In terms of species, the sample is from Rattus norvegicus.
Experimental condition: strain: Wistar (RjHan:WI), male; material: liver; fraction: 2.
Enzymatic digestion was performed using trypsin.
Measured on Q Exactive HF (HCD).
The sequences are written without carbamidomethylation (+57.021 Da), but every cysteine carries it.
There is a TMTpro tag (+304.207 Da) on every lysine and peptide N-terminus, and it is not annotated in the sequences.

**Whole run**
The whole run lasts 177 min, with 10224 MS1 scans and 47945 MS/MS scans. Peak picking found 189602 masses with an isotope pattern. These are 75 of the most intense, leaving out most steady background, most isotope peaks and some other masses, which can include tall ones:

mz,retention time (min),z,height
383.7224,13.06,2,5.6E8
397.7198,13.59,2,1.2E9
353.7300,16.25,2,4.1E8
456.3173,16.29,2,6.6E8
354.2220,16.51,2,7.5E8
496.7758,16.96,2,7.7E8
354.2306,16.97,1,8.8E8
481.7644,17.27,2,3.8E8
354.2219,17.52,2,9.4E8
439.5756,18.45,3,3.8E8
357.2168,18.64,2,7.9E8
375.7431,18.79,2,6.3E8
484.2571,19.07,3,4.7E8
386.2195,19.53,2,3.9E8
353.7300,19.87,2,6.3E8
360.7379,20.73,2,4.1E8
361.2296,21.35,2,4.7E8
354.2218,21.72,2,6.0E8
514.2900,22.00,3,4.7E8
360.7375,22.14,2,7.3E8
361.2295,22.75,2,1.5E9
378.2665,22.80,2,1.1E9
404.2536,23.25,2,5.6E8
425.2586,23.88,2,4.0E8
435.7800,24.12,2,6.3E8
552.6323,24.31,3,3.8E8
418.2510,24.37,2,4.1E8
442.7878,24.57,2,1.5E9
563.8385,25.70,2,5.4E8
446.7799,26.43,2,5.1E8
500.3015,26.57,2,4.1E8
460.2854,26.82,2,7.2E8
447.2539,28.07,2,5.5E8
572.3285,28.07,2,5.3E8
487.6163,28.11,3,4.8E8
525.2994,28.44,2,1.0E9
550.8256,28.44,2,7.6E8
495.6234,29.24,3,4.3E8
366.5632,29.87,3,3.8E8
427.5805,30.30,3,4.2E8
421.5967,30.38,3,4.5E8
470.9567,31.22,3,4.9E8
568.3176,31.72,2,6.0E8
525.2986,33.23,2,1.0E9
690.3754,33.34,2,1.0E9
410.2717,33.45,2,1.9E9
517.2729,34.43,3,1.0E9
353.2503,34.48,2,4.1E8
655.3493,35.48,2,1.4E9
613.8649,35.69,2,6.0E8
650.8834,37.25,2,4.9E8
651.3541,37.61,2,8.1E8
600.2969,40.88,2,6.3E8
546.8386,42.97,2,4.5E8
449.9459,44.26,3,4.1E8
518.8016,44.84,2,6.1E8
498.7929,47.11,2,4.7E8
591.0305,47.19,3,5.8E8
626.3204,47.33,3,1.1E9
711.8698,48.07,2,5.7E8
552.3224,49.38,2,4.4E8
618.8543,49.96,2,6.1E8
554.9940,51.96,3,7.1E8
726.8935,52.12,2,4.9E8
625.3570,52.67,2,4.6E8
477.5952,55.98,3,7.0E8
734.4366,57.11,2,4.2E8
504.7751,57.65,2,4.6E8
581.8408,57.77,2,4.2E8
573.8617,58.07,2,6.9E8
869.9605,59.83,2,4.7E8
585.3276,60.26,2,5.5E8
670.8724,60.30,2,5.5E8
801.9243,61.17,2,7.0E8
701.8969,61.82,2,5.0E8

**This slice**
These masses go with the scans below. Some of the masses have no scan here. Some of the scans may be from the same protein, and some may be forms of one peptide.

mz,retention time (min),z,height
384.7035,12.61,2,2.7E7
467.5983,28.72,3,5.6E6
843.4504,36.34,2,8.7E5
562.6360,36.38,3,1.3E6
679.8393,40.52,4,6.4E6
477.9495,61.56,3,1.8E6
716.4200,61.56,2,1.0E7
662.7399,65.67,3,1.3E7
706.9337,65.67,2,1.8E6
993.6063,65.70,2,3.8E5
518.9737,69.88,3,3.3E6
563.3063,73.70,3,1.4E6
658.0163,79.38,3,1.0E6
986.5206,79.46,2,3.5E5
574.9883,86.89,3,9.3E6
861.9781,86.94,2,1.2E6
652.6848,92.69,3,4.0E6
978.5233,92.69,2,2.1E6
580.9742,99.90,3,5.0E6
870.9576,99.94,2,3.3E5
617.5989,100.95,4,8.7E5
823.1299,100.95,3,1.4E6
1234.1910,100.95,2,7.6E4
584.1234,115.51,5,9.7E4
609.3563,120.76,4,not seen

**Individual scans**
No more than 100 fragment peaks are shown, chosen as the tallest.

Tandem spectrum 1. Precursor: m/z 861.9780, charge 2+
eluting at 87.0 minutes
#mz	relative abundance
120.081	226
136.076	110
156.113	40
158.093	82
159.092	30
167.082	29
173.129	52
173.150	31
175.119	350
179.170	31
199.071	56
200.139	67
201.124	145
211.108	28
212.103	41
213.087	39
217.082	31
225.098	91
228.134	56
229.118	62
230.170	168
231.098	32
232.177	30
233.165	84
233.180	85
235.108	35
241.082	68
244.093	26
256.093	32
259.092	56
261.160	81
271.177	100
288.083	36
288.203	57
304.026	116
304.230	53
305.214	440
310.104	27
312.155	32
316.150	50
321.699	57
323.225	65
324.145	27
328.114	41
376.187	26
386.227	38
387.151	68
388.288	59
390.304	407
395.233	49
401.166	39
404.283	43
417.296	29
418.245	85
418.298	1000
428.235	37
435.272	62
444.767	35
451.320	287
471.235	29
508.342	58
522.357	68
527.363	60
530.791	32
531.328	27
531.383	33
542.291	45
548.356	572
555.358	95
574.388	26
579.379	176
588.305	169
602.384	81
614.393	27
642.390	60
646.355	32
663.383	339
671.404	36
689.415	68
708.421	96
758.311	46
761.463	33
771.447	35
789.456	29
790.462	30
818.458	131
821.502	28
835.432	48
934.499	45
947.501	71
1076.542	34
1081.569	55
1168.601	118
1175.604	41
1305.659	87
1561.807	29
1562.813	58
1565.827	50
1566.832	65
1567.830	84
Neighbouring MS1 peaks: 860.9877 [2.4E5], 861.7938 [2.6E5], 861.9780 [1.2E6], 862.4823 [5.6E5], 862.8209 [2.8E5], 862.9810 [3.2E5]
Candidate: LHSFVGDDIFLR [99%]
Source protein: Glycogen phosphorylase, liver form (Pygl, P09811)
Annotated peaks: y1 (175.119); y2 (288.203); y3 (435.272); y4 (548.356); y5 (663.383); y7 (835.432); y8 (934.499); y9 (1081.569); y10 (1168.601); y11 (1305.659); b1 (418.298); b2 (555.358); b3 (642.390); b4 (789.456); b7++ (530.791); b8 (1175.604); b8++ (588.305); y1-NH3 (158.093); y2-NH3 (271.177); y3-NH3 (418.245); y4-NH3 (531.328); y5-NH3 (646.355); b4-H2O (771.447); a1 (390.304); a2 (527.363); a3 (614.393); a4 (761.463); DI-CO internal (201.124); HS internal (225.098); DI internal (229.118); IF-CO internal (233.165); SF internal (235.108); IF internal (261.160); GDD internal (288.083); DIF internal (376.187); VGDD internal (387.151); GDDI internal (401.166); HSFV internal (471.235); F immonium (120.081); intact tag (305.214); b4 M+1 (790.462)

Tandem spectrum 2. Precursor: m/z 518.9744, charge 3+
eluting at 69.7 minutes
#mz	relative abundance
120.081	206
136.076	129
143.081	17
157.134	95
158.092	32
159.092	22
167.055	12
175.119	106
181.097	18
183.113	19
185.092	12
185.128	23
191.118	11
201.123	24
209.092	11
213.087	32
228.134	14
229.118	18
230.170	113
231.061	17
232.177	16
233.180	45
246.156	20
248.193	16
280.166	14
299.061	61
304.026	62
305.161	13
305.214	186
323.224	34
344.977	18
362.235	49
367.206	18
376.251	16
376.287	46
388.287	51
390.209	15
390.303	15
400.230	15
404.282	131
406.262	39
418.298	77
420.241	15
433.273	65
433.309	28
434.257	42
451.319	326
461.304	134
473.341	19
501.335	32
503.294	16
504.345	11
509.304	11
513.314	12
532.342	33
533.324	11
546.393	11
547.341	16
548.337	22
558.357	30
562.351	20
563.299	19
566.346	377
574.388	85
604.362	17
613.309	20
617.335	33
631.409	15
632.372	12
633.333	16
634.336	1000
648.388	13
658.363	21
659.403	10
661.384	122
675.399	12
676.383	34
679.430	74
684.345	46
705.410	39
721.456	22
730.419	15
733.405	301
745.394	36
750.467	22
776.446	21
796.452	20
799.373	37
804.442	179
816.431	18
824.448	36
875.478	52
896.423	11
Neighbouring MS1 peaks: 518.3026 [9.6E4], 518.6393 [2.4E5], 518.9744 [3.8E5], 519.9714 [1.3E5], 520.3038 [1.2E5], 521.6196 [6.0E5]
Candidate: VDDVAALDK selected as M+1 [99%]
Source protein: Glycogen phosphorylase, liver form (Pygl, P09811)
Annotated peaks: y1 (451.319); y2 (566.346); y3 (679.430); y4 (750.467); b1 (404.282); b3 (634.336); b4 (733.405); b5 (804.442); b6 (875.478); y1-H2O (433.309); y2-H2O (548.337); y7-H2O++ (509.304); a1 (376.287); a4 (705.410); a5 (776.446); AA internal (143.081); AL-CO internal (157.134); AL internal (185.128); LD-CO internal (201.123); LD internal (229.118); DD internal (231.061); intact tag (305.214)

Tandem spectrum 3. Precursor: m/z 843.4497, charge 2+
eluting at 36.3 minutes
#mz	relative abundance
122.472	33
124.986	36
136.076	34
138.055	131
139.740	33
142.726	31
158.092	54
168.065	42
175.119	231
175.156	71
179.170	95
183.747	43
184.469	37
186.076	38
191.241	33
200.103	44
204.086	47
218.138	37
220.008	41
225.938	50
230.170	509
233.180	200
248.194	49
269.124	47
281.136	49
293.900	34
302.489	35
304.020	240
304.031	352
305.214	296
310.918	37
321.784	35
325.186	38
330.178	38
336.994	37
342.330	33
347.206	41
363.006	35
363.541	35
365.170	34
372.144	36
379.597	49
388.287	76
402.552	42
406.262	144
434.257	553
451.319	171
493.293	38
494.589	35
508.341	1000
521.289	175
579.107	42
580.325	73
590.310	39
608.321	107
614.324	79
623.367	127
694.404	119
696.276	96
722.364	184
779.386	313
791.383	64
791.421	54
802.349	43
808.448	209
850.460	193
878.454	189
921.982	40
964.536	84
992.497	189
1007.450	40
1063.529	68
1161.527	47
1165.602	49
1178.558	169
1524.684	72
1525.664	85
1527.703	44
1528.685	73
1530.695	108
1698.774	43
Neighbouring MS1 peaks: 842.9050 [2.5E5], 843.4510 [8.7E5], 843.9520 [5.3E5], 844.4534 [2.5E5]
Candidate: ESSNGVNAN[+0.9840]GK [99%]
Source protein: Glycogen phosphorylase, liver form (Pygl, P09811)
Annotated peaks: y1 (451.319); y2 (508.341); y3 (623.367); y4 (694.404); y5 (808.448); y7 (964.536); y9 (1165.602); b1 (434.257); b2 (521.289); b3 (608.321); b4 (722.364); b5 (779.386); b6 (878.454); b7 (992.497); b8 (1063.529); b9 (1178.558); y5-NH3 (791.421); b3-H2O (590.310); b9-NH3 (1161.527); a1 (406.262); a2 (493.293); a3 (580.325); a6 (850.460); intact tag (305.214)

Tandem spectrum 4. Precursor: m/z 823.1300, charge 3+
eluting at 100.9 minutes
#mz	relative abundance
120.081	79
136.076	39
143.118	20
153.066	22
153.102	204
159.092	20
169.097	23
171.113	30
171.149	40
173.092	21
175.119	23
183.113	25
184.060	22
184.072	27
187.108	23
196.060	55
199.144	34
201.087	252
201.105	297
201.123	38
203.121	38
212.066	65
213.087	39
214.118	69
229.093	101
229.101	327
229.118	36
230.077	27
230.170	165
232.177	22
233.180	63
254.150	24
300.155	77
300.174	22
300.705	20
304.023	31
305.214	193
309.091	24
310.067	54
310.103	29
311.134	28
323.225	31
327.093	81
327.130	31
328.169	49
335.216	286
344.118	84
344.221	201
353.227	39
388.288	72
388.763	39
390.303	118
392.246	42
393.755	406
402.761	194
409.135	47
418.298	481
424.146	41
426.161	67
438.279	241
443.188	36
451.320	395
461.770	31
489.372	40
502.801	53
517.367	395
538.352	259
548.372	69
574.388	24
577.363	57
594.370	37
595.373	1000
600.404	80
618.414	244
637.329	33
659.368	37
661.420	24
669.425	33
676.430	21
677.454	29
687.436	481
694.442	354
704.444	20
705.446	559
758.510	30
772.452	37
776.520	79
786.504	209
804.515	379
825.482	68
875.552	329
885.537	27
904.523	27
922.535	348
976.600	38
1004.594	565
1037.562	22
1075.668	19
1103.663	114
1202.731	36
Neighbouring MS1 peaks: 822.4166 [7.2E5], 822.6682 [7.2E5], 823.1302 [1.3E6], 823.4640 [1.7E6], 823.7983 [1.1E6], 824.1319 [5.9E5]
Candidate: LVTSVAEVVNNDPMVGSK [99%]
Source protein: Glycogen phosphorylase, liver form (Pygl, P09811)
Annotated peaks: y1 (451.320); y2 (538.352); y3 (595.373); y4 (694.442); y5 (825.482); y6 (922.535); y6++ (461.770); y7 (1037.562); b1 (418.298); b2 (517.367); b3 (618.414); b4 (705.446); b5 (804.515); b6 (875.552); b7 (1004.594); b8 (1103.663); b9 (1202.731); y3-H2O (577.363); y4-H2O (676.430); y6-H2O (904.523); b3-H2O (600.404); b4-H2O (687.436); b5-H2O (786.504); a1 (390.303); a2 (489.372); a4 (677.454); a5 (776.520); a7 (976.600); a8 (1075.668); VA-CO internal (143.118); SV-H2O internal (169.097); VA internal (171.113); VV-CO internal (171.149); AE-CO internal (173.092); VT-H2O internal (183.113); SV internal (187.108); VV internal (199.144); AE internal (201.087); PM-CO internal (201.105); VT internal (201.123); DP internal (213.087); VN internal (214.118); NN internal (229.093); PM internal (229.101); EV internal (229.118); ND internal (230.077); VAE internal (300.155); NDP internal (327.130); PMV internal (328.169); NND internal (344.118); VNND internal (443.188); intact tag (305.214)

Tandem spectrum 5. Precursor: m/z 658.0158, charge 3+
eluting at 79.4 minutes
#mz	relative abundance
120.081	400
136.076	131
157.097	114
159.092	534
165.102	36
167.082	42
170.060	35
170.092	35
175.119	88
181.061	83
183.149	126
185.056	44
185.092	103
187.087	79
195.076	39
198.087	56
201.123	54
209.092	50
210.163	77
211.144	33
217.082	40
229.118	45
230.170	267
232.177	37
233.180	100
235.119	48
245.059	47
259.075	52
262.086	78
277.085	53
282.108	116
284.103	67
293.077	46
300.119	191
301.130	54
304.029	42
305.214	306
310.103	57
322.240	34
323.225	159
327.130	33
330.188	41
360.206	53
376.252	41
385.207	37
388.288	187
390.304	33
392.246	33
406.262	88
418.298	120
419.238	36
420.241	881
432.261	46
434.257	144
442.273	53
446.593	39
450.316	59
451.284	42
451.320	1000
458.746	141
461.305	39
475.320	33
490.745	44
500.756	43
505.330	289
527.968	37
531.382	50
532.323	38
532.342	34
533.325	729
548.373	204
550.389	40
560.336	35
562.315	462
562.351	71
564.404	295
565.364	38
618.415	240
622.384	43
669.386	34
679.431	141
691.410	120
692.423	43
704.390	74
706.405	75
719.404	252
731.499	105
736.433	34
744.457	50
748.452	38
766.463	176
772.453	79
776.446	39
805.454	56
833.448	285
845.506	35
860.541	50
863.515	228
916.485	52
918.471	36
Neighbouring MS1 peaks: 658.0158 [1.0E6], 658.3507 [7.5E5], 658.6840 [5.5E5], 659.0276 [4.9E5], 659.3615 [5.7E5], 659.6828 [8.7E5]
Candidate: DIWNM[+15.9949]EPSDLK [99%]
Source protein: Glycogen phosphorylase, liver form (Pygl, P09811)
Annotated peaks: y1 (451.320); y2 (564.404); y3 (679.431); y4 (766.463); y5 (863.515); y5++ (432.261); b1 (420.241); b2 (533.325); b3 (719.404); b4 (833.448); y4-H2O (748.452); y5-H2O (845.506); b5-CH4SO (916.485); a1 (392.246); a2 (505.330); a3 (691.410); a4 (805.454); PS-CO internal (157.097); PS-H2O internal (167.082); PS internal (185.092); DL-CO internal (201.123); DL internal (229.118); M[+15.9949]E-H2O internal (259.075); NM[+15.9949] internal (262.086); M[+15.9949]E internal (277.085); PSD-H2O internal (282.108); PSD internal (300.119); WN internal (301.130); W immonium (159.092); intact tag (305.214)

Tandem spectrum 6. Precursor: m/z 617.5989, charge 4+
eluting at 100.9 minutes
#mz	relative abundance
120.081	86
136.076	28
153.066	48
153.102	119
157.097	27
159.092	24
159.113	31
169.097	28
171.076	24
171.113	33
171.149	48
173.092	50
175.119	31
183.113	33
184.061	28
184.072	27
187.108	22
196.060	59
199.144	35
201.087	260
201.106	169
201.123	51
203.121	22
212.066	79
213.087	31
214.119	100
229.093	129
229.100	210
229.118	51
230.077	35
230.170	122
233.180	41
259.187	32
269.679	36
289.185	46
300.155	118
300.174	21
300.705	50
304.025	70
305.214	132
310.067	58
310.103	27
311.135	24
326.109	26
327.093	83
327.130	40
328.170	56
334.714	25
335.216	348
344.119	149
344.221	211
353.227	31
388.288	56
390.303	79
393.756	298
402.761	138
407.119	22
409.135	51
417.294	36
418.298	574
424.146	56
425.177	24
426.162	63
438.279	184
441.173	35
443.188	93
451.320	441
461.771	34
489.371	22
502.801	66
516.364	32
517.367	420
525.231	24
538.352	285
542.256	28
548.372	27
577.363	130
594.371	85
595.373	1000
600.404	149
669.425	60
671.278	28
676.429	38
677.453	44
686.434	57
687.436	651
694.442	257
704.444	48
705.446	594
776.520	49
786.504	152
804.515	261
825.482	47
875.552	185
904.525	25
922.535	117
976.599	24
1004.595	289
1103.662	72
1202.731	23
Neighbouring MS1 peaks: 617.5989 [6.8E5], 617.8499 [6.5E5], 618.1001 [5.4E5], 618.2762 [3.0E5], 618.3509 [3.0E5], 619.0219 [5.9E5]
Same neutral mass as scan 4, in a different charge state and at about the same time. Shared peaks include scan 4's b9, y1, y2, y3, y4, y5, y6 and y6++.
Candidate: LVTSVAEVVNNDPMVGSK [99%]
Source protein: Glycogen phosphorylase, liver form (Pygl, P09811)
Annotated peaks: y1 (451.320); y2 (538.352); y2++ (269.679); y3 (595.373); y4 (694.442); y5 (825.482); y6 (922.535); y6++ (461.771); b1 (418.298); b2 (517.367); b4 (705.446); b5 (804.515); b6 (875.552); b7 (1004.595); b8 (1103.662); b9 (1202.731); y3-H2O (577.363); y3-H2O++ (289.185); y4-H2O (676.429); y6-H2O (904.525); b3-H2O (600.404); b4-H2O (687.436); b5-H2O (786.504); a1 (390.303); a2 (489.371); a4 (677.453); a5 (776.520); a7 (976.599); VG internal (157.097); SV-CO internal (159.113); SV-H2O internal (169.097); VA internal (171.113); VV-CO internal (171.149); AE-CO internal (173.092); VT-H2O internal (183.113); SV internal (187.108); VV internal (199.144); AE internal (201.087); PM-CO internal (201.106); VT internal (201.123); DP internal (213.087); VN internal (214.119); NN internal (229.093); PM internal (229.100); EV internal (229.118); ND internal (230.077); VAE internal (300.155); NDP internal (327.130); PMV internal (328.170); NND internal (344.119); NNDP internal (441.173); VNND internal (443.188); intact tag (305.214)

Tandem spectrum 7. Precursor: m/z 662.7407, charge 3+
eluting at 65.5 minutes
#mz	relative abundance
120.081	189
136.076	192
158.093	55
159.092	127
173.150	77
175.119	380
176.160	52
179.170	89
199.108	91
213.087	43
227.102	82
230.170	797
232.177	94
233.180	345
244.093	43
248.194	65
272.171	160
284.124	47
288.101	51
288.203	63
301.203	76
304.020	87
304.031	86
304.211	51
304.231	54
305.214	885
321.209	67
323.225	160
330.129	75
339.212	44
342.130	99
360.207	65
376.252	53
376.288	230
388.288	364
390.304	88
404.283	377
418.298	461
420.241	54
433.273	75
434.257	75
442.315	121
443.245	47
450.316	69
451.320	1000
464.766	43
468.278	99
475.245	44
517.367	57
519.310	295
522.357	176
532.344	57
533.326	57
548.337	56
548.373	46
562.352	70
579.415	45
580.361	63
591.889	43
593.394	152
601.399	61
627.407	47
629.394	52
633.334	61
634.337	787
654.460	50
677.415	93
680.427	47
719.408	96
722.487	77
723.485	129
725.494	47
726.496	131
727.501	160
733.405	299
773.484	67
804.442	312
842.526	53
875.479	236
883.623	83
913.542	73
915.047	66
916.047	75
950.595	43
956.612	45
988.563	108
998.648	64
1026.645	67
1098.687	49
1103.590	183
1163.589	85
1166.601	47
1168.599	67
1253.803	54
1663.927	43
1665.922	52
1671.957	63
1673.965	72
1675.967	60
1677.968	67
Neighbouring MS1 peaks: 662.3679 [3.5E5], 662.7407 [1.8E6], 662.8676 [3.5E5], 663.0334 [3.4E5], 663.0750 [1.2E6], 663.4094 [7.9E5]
Candidate: VDDVAALDKK [99%]
Source protein: Glycogen phosphorylase, liver form (Pygl, P09811)
Annotated peaks: y1 (451.320); y2 (883.623); y2++ (442.315); y3 (998.648); y5++ (591.889); y6 (1253.803); y6++ (627.407); b1 (404.283); b2 (519.310); b3 (634.337); b4 (733.405); b5 (804.442); b6 (875.479); b7 (988.563); b8 (1103.590); a1 (376.288); DDV internal (330.129); intact tag (305.214)

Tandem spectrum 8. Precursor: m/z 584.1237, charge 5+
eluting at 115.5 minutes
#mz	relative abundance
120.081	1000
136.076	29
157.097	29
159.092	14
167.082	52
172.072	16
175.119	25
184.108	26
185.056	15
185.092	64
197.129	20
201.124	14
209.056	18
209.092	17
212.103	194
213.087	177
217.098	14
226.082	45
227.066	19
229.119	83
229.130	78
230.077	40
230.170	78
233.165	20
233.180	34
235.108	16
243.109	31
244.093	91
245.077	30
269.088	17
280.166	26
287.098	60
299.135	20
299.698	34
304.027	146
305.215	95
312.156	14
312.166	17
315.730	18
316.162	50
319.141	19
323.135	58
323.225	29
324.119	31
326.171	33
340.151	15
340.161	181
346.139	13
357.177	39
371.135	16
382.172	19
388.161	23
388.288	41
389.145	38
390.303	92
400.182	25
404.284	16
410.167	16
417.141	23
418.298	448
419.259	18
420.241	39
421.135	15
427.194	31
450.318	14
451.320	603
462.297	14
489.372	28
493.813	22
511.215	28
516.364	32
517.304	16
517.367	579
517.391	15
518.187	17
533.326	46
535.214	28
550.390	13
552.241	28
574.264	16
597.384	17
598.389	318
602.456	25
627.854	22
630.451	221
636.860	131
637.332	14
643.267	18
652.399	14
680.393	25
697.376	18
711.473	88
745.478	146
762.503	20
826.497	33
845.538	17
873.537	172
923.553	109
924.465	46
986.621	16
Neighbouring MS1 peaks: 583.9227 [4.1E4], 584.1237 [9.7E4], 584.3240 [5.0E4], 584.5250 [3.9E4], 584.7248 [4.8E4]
Candidate: LVIDQIDNGFFSPNQPDLFK selected as M+1 [98%]
Source protein: Glycogen phosphorylase, liver form (Pygl, P09811)
Annotated peaks: y1 (451.320); y2 (598.389); y2++ (299.698); y3 (711.473); y4 (826.497); y5 (923.553); b1 (418.298); b2 (517.367); b3 (630.451); b4 (745.478); b5 (873.537); b6 (986.621); y6-H2O++ (517.304); a1 (390.303); a2 (489.372); a3 (602.456); a5 (845.538); SP-CO internal (157.097); SP-H2O internal (167.082); NG internal (172.072); PN-CO internal (184.108); SP internal (185.092); ID-CO internal (201.124); PN internal (212.103); PD internal (213.087); FS-H2O internal (217.098); ID internal (229.119); DN internal (230.077); FS internal (235.108); NQ internal (243.109); DQ internal (244.093); DNG internal (287.098); SPN internal (299.135); NGF internal (319.141); PDL internal (326.171); PNQ internal (340.161); IDQ internal (357.177); IDNG internal (400.182); SPNQ internal (427.194); PNQPD internal (552.241); F immonium (120.081); intact tag (305.215)

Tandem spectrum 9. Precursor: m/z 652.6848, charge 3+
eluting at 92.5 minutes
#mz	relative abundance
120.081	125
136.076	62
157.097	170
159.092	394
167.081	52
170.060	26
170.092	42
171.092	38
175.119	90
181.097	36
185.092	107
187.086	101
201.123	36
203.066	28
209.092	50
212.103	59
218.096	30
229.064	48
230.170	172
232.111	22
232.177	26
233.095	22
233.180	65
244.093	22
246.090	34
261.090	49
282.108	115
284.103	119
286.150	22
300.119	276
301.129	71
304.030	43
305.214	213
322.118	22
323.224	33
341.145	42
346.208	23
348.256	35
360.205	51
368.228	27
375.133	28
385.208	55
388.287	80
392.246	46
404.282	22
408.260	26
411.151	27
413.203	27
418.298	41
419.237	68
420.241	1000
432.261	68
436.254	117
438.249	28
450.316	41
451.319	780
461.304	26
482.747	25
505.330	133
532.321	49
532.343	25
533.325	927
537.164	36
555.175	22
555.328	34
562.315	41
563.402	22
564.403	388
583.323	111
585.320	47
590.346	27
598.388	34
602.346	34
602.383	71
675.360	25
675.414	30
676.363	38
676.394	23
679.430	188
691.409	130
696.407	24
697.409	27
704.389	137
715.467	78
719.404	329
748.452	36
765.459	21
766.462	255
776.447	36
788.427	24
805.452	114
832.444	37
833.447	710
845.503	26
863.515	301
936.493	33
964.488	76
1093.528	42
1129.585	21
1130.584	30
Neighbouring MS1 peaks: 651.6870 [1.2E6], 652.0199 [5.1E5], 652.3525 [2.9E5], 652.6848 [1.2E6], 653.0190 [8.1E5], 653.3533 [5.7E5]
Compared with scan 5, this peptide measures about 15.99 Da lighter. The peaks in common include scan 5's b3, b4, y1, y2, y3, y4, y5 and y5++.
Candidate: DIWNMEPSDLK [99%]
Source protein: Glycogen phosphorylase, liver form (Pygl, P09811)
Annotated peaks: y1 (451.319); y2 (564.403); y3 (679.430); y4 (766.462); y5 (863.515); y5++ (432.261); b1 (420.241); b2 (533.325); b3 (719.404); b4 (833.447); b5 (964.488); b6 (1093.528); y4-H2O (748.452); y5-H2O (845.503); a1 (392.246); a2 (505.330); a3 (691.409); a4 (805.452); a5 (936.493); PS-CO internal (157.097); PS-H2O internal (167.081); PS internal (185.092); SD internal (203.066); NM-CO internal (218.096); ME-CO internal (233.095); NM internal (246.090); ME internal (261.090); PSD-H2O internal (282.108); PSD internal (300.119); WN internal (301.129); NME internal (375.133); PSDL internal (413.203); W immonium (159.092); intact tag (305.214)

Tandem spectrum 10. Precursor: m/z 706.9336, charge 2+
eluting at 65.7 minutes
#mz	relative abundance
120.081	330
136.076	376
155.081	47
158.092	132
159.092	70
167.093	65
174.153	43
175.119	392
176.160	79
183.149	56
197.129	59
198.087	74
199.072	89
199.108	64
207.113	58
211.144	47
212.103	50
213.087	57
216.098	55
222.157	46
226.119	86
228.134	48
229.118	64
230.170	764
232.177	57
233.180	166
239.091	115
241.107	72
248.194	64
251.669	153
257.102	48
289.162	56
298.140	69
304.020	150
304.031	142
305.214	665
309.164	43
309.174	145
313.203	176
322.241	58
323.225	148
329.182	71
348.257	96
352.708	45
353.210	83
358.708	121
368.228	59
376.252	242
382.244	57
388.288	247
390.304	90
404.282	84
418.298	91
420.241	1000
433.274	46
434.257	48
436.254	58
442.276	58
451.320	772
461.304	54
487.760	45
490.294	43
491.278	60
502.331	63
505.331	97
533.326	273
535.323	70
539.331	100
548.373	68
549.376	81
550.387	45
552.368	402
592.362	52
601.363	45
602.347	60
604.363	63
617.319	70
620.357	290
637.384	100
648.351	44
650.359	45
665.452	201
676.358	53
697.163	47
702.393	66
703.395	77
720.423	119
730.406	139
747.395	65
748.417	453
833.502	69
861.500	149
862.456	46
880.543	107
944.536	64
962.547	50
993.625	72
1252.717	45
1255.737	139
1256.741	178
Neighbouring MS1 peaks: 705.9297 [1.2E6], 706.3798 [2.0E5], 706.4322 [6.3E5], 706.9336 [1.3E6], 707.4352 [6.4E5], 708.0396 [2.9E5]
Candidate: DLSQLTK [98%]
Source protein: Glycogen phosphorylase, liver form (Pygl, P09811)
Annotated peaks: y1 (451.320); y2 (552.368); y3 (665.452); y5 (880.543); y6 (993.625); b1 (420.241); b2 (533.326); b3 (620.357); b4 (748.417); b5 (861.500); b6 (962.547); b3-H2O (602.347); b4-H2O (730.406); b6-H2O (944.536); a2 (505.331); a3 (592.362); a4 (720.423); a5 (833.502); LSQ internal (329.182); intact tag (305.214)

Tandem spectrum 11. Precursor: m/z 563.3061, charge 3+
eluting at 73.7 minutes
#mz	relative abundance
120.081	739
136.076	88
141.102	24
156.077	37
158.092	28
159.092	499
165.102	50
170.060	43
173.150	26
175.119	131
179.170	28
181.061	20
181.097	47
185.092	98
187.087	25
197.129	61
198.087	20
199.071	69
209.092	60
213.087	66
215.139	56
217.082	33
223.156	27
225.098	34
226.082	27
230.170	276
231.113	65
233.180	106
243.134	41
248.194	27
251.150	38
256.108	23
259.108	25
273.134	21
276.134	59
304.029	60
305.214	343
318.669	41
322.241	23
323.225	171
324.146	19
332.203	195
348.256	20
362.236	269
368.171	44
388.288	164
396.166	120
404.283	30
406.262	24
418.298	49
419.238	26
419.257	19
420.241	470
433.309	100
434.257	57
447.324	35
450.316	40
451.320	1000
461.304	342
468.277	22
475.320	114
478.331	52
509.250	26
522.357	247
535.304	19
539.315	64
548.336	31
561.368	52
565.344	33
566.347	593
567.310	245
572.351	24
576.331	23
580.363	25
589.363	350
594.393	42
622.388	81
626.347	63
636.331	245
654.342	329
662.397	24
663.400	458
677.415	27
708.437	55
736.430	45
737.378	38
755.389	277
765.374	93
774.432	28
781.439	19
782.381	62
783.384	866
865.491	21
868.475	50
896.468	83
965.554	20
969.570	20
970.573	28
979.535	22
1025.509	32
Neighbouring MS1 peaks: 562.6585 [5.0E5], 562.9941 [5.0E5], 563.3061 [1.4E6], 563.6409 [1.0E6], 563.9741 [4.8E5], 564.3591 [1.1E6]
Candidate: DFSELEPDK [99%]
Source protein: Glycogen phosphorylase, liver form (Pygl, P09811)
Annotated peaks: y1 (451.320); y2 (566.347); y3 (663.400); y3++ (332.203); b1 (420.241); b2 (567.310); b3 (654.342); b4 (783.384); b5 (896.468); b6 (1025.509); y1-H2O (433.309); y2-H2O (548.336); y4-H2O (774.432); b3-H2O (636.331); b4-H2O (765.374); a2 (539.315); a3 (626.347); a4 (755.389); a5 (868.475); PD-CO internal (185.092); SE-H2O internal (199.071); PD internal (213.087); EL-CO internal (215.139); SE internal (217.082); EL internal (243.134); F immonium (120.081); intact tag (305.214)

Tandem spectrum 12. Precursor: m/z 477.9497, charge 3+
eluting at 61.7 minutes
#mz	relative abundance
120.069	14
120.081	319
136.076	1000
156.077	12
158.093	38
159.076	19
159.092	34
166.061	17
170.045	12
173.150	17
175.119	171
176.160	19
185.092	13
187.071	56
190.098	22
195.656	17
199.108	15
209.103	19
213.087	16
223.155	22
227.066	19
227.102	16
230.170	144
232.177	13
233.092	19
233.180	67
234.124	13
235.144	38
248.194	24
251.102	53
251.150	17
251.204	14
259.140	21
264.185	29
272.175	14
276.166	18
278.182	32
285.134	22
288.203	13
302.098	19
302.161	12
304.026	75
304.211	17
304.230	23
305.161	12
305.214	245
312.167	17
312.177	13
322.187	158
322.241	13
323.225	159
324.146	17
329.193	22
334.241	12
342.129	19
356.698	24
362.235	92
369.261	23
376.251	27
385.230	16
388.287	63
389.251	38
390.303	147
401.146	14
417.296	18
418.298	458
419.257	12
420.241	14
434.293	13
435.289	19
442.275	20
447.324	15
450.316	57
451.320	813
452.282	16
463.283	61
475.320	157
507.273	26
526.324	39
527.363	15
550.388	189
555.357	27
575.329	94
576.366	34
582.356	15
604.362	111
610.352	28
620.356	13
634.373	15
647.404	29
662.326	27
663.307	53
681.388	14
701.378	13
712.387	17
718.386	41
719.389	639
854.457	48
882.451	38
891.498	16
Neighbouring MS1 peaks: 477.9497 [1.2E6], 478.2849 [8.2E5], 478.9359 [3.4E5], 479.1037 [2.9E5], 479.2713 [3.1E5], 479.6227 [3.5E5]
Candidate: IGEDYVK [95%]
Source protein: Glycogen phosphorylase, liver form (Pygl, P09811)
Annotated peaks: y1 (451.320); y2 (550.388); b1 (418.298); b2 (475.320); b3 (604.362); b4 (719.389); b5 (882.451); y1-NH3 (434.293); b4-H2O (701.378); a1 (390.303); a2 (447.324); a3 (576.366); a5 (854.457); GE-CO internal (159.076); GE internal (187.071); GED internal (302.098); Y immonium (136.076); intact tag (305.214)

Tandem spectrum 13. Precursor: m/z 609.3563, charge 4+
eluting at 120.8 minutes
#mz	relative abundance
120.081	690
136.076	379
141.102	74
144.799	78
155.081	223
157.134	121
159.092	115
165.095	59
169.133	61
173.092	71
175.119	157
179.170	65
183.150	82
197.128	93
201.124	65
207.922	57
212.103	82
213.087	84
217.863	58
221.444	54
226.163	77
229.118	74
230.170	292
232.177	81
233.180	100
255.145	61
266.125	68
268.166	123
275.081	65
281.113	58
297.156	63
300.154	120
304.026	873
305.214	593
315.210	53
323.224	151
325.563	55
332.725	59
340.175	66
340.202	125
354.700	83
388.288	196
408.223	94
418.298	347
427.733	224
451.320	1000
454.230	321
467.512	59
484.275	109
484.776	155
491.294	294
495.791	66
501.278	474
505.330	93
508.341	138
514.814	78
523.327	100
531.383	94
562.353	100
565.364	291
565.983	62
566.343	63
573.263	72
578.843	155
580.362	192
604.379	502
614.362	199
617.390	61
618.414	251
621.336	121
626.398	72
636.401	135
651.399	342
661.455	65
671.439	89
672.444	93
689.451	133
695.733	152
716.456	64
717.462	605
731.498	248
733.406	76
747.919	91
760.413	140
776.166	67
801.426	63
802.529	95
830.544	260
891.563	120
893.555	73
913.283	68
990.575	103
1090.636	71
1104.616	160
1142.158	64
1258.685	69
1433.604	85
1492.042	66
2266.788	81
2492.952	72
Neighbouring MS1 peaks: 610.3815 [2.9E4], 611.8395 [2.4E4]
Candidate: WLLLCNPGLADLIAEK [99%]
Source protein: Glycogen phosphorylase, liver form (Pygl, P09811)
Annotated peaks: y1 (451.320); y1++ (226.163); y2 (580.362); y3 (651.399); b1 (491.294); b2 (604.379); b3 (717.462); b4 (830.544); b5 (990.575); b6 (1104.616); b8 (1258.685); y2-H2O (562.353); PGL internal (268.166); LAD internal (300.154); PGLAD internal (454.230); W immonium (159.092); intact tag (305.214)

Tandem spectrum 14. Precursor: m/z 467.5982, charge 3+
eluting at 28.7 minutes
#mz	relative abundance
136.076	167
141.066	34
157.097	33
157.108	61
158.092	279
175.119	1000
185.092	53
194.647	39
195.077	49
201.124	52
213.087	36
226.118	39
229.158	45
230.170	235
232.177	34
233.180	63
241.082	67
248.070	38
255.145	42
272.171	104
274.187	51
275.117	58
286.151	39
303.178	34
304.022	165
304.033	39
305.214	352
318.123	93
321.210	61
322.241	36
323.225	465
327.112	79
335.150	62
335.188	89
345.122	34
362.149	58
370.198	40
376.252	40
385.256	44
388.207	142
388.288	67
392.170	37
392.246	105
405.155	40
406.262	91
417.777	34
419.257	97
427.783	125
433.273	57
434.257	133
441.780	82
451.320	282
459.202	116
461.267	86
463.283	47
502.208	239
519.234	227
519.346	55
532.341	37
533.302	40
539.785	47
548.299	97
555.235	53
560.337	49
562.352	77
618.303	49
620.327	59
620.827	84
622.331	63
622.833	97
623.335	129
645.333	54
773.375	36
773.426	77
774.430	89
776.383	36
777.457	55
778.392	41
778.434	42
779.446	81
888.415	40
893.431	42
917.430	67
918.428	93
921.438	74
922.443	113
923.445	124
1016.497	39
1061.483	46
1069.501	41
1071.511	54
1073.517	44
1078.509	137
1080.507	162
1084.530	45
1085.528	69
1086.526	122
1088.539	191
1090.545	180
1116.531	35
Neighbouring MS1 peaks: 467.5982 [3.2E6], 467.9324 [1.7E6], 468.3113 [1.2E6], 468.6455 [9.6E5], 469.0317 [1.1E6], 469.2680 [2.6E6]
Candidate: unidentified

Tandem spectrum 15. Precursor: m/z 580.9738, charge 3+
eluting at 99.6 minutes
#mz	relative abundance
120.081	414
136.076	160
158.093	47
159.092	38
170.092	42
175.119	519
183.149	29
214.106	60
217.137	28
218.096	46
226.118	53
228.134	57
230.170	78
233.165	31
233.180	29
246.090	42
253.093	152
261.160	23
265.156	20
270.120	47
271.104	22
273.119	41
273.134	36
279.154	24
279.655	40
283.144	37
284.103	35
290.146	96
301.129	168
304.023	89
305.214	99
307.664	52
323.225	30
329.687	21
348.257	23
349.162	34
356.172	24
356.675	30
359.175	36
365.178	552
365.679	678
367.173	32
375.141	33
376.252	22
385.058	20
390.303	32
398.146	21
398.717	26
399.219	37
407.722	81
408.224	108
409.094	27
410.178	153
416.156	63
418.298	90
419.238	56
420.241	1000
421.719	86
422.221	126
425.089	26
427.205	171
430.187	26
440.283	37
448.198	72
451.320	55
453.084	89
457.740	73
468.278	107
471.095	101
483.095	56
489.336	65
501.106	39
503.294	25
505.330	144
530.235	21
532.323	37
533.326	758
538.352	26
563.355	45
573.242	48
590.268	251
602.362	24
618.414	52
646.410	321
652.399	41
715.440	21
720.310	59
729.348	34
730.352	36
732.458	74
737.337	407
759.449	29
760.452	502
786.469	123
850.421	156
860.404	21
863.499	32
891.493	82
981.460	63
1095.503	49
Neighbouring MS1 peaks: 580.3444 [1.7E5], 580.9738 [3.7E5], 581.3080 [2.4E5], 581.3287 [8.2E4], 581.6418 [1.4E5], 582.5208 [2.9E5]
Candidate: DIINMLFYHDR [99%]
Source protein: Glycogen phosphorylase, liver form (Pygl, P09811)
Annotated peaks: y1 (175.119); y2 (290.146); y3 (427.205); y3++ (214.106); y4 (590.268); y5 (737.337); y6 (850.421); y7 (981.460); y8 (1095.503); b1 (420.241); b2 (533.326); b3 (646.410); b4 (760.452); b5 (891.493); y1-NH3 (158.093); y2-NH3 (273.119); y3-NH3 (410.178); y4-NH3 (573.242); y5-NH3 (720.310); a2 (505.330); a3 (618.414); a4 (732.458); a5 (863.499); NM-CO internal (218.096); IN internal (228.134); LF-CO internal (233.165); NM internal (246.090); HD internal (253.093); LF internal (261.160); YH-CO internal (273.134); YH internal (301.129); INM internal (359.175); YHD internal (416.156); FYH internal (448.198); F immonium (120.081); Y immonium (136.076); intact tag (305.214)

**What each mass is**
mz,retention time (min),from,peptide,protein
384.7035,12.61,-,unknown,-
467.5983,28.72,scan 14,unknown,-
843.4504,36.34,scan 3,ESSNGVNAN[+0.9840]GK,Pygl
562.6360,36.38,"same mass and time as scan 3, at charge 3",ESSNGVNAN[+0.9840]GK,Pygl
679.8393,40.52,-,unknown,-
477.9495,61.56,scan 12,IGEDYVK,Pygl
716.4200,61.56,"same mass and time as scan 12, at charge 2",IGEDYVK,Pygl
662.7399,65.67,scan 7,VDDVAALDKK,Pygl
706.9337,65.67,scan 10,DLSQLTK,Pygl
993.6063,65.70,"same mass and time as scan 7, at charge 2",VDDVAALDKK,Pygl
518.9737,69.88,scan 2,VDDVAALDK selected as M+1,Pygl
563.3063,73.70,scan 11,DFSELEPDK,Pygl
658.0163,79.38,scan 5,DIWNM[+15.9949]EPSDLK,Pygl
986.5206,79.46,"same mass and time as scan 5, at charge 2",DIWNM[+15.9949]EPSDLK,Pygl
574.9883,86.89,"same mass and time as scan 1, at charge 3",LHSFVGDDIFLR,Pygl
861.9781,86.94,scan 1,LHSFVGDDIFLR,Pygl
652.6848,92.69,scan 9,DIWNMEPSDLK,Pygl
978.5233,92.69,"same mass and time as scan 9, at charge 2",DIWNMEPSDLK,Pygl
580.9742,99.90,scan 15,DIINMLFYHDR,Pygl
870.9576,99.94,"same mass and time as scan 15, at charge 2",DIINMLFYHDR,Pygl
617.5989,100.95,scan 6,LVTSVAEVVNNDPMVGSK,Pygl
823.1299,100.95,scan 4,LVTSVAEVVNNDPMVGSK,Pygl
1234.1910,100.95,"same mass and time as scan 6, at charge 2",LVTSVAEVVNNDPMVGSK,Pygl
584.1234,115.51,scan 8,LVIDQIDNGFFSPNQPDLFK selected as M+1,Pygl
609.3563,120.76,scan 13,WLLLCNPGLADLIAEK,Pygl

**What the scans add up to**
- Scans 1, 2, 3, 4, 5, 6, 7, 8, 9, 10, 11, 12, 13 and 15: 12 peptides of Glycogen phosphorylase, liver form (Pygl, P09811). These scans cover residues 471-479, 492-533, 623-640, 716-725, 741-771, 824-834 and 840-850 of its 850 residues.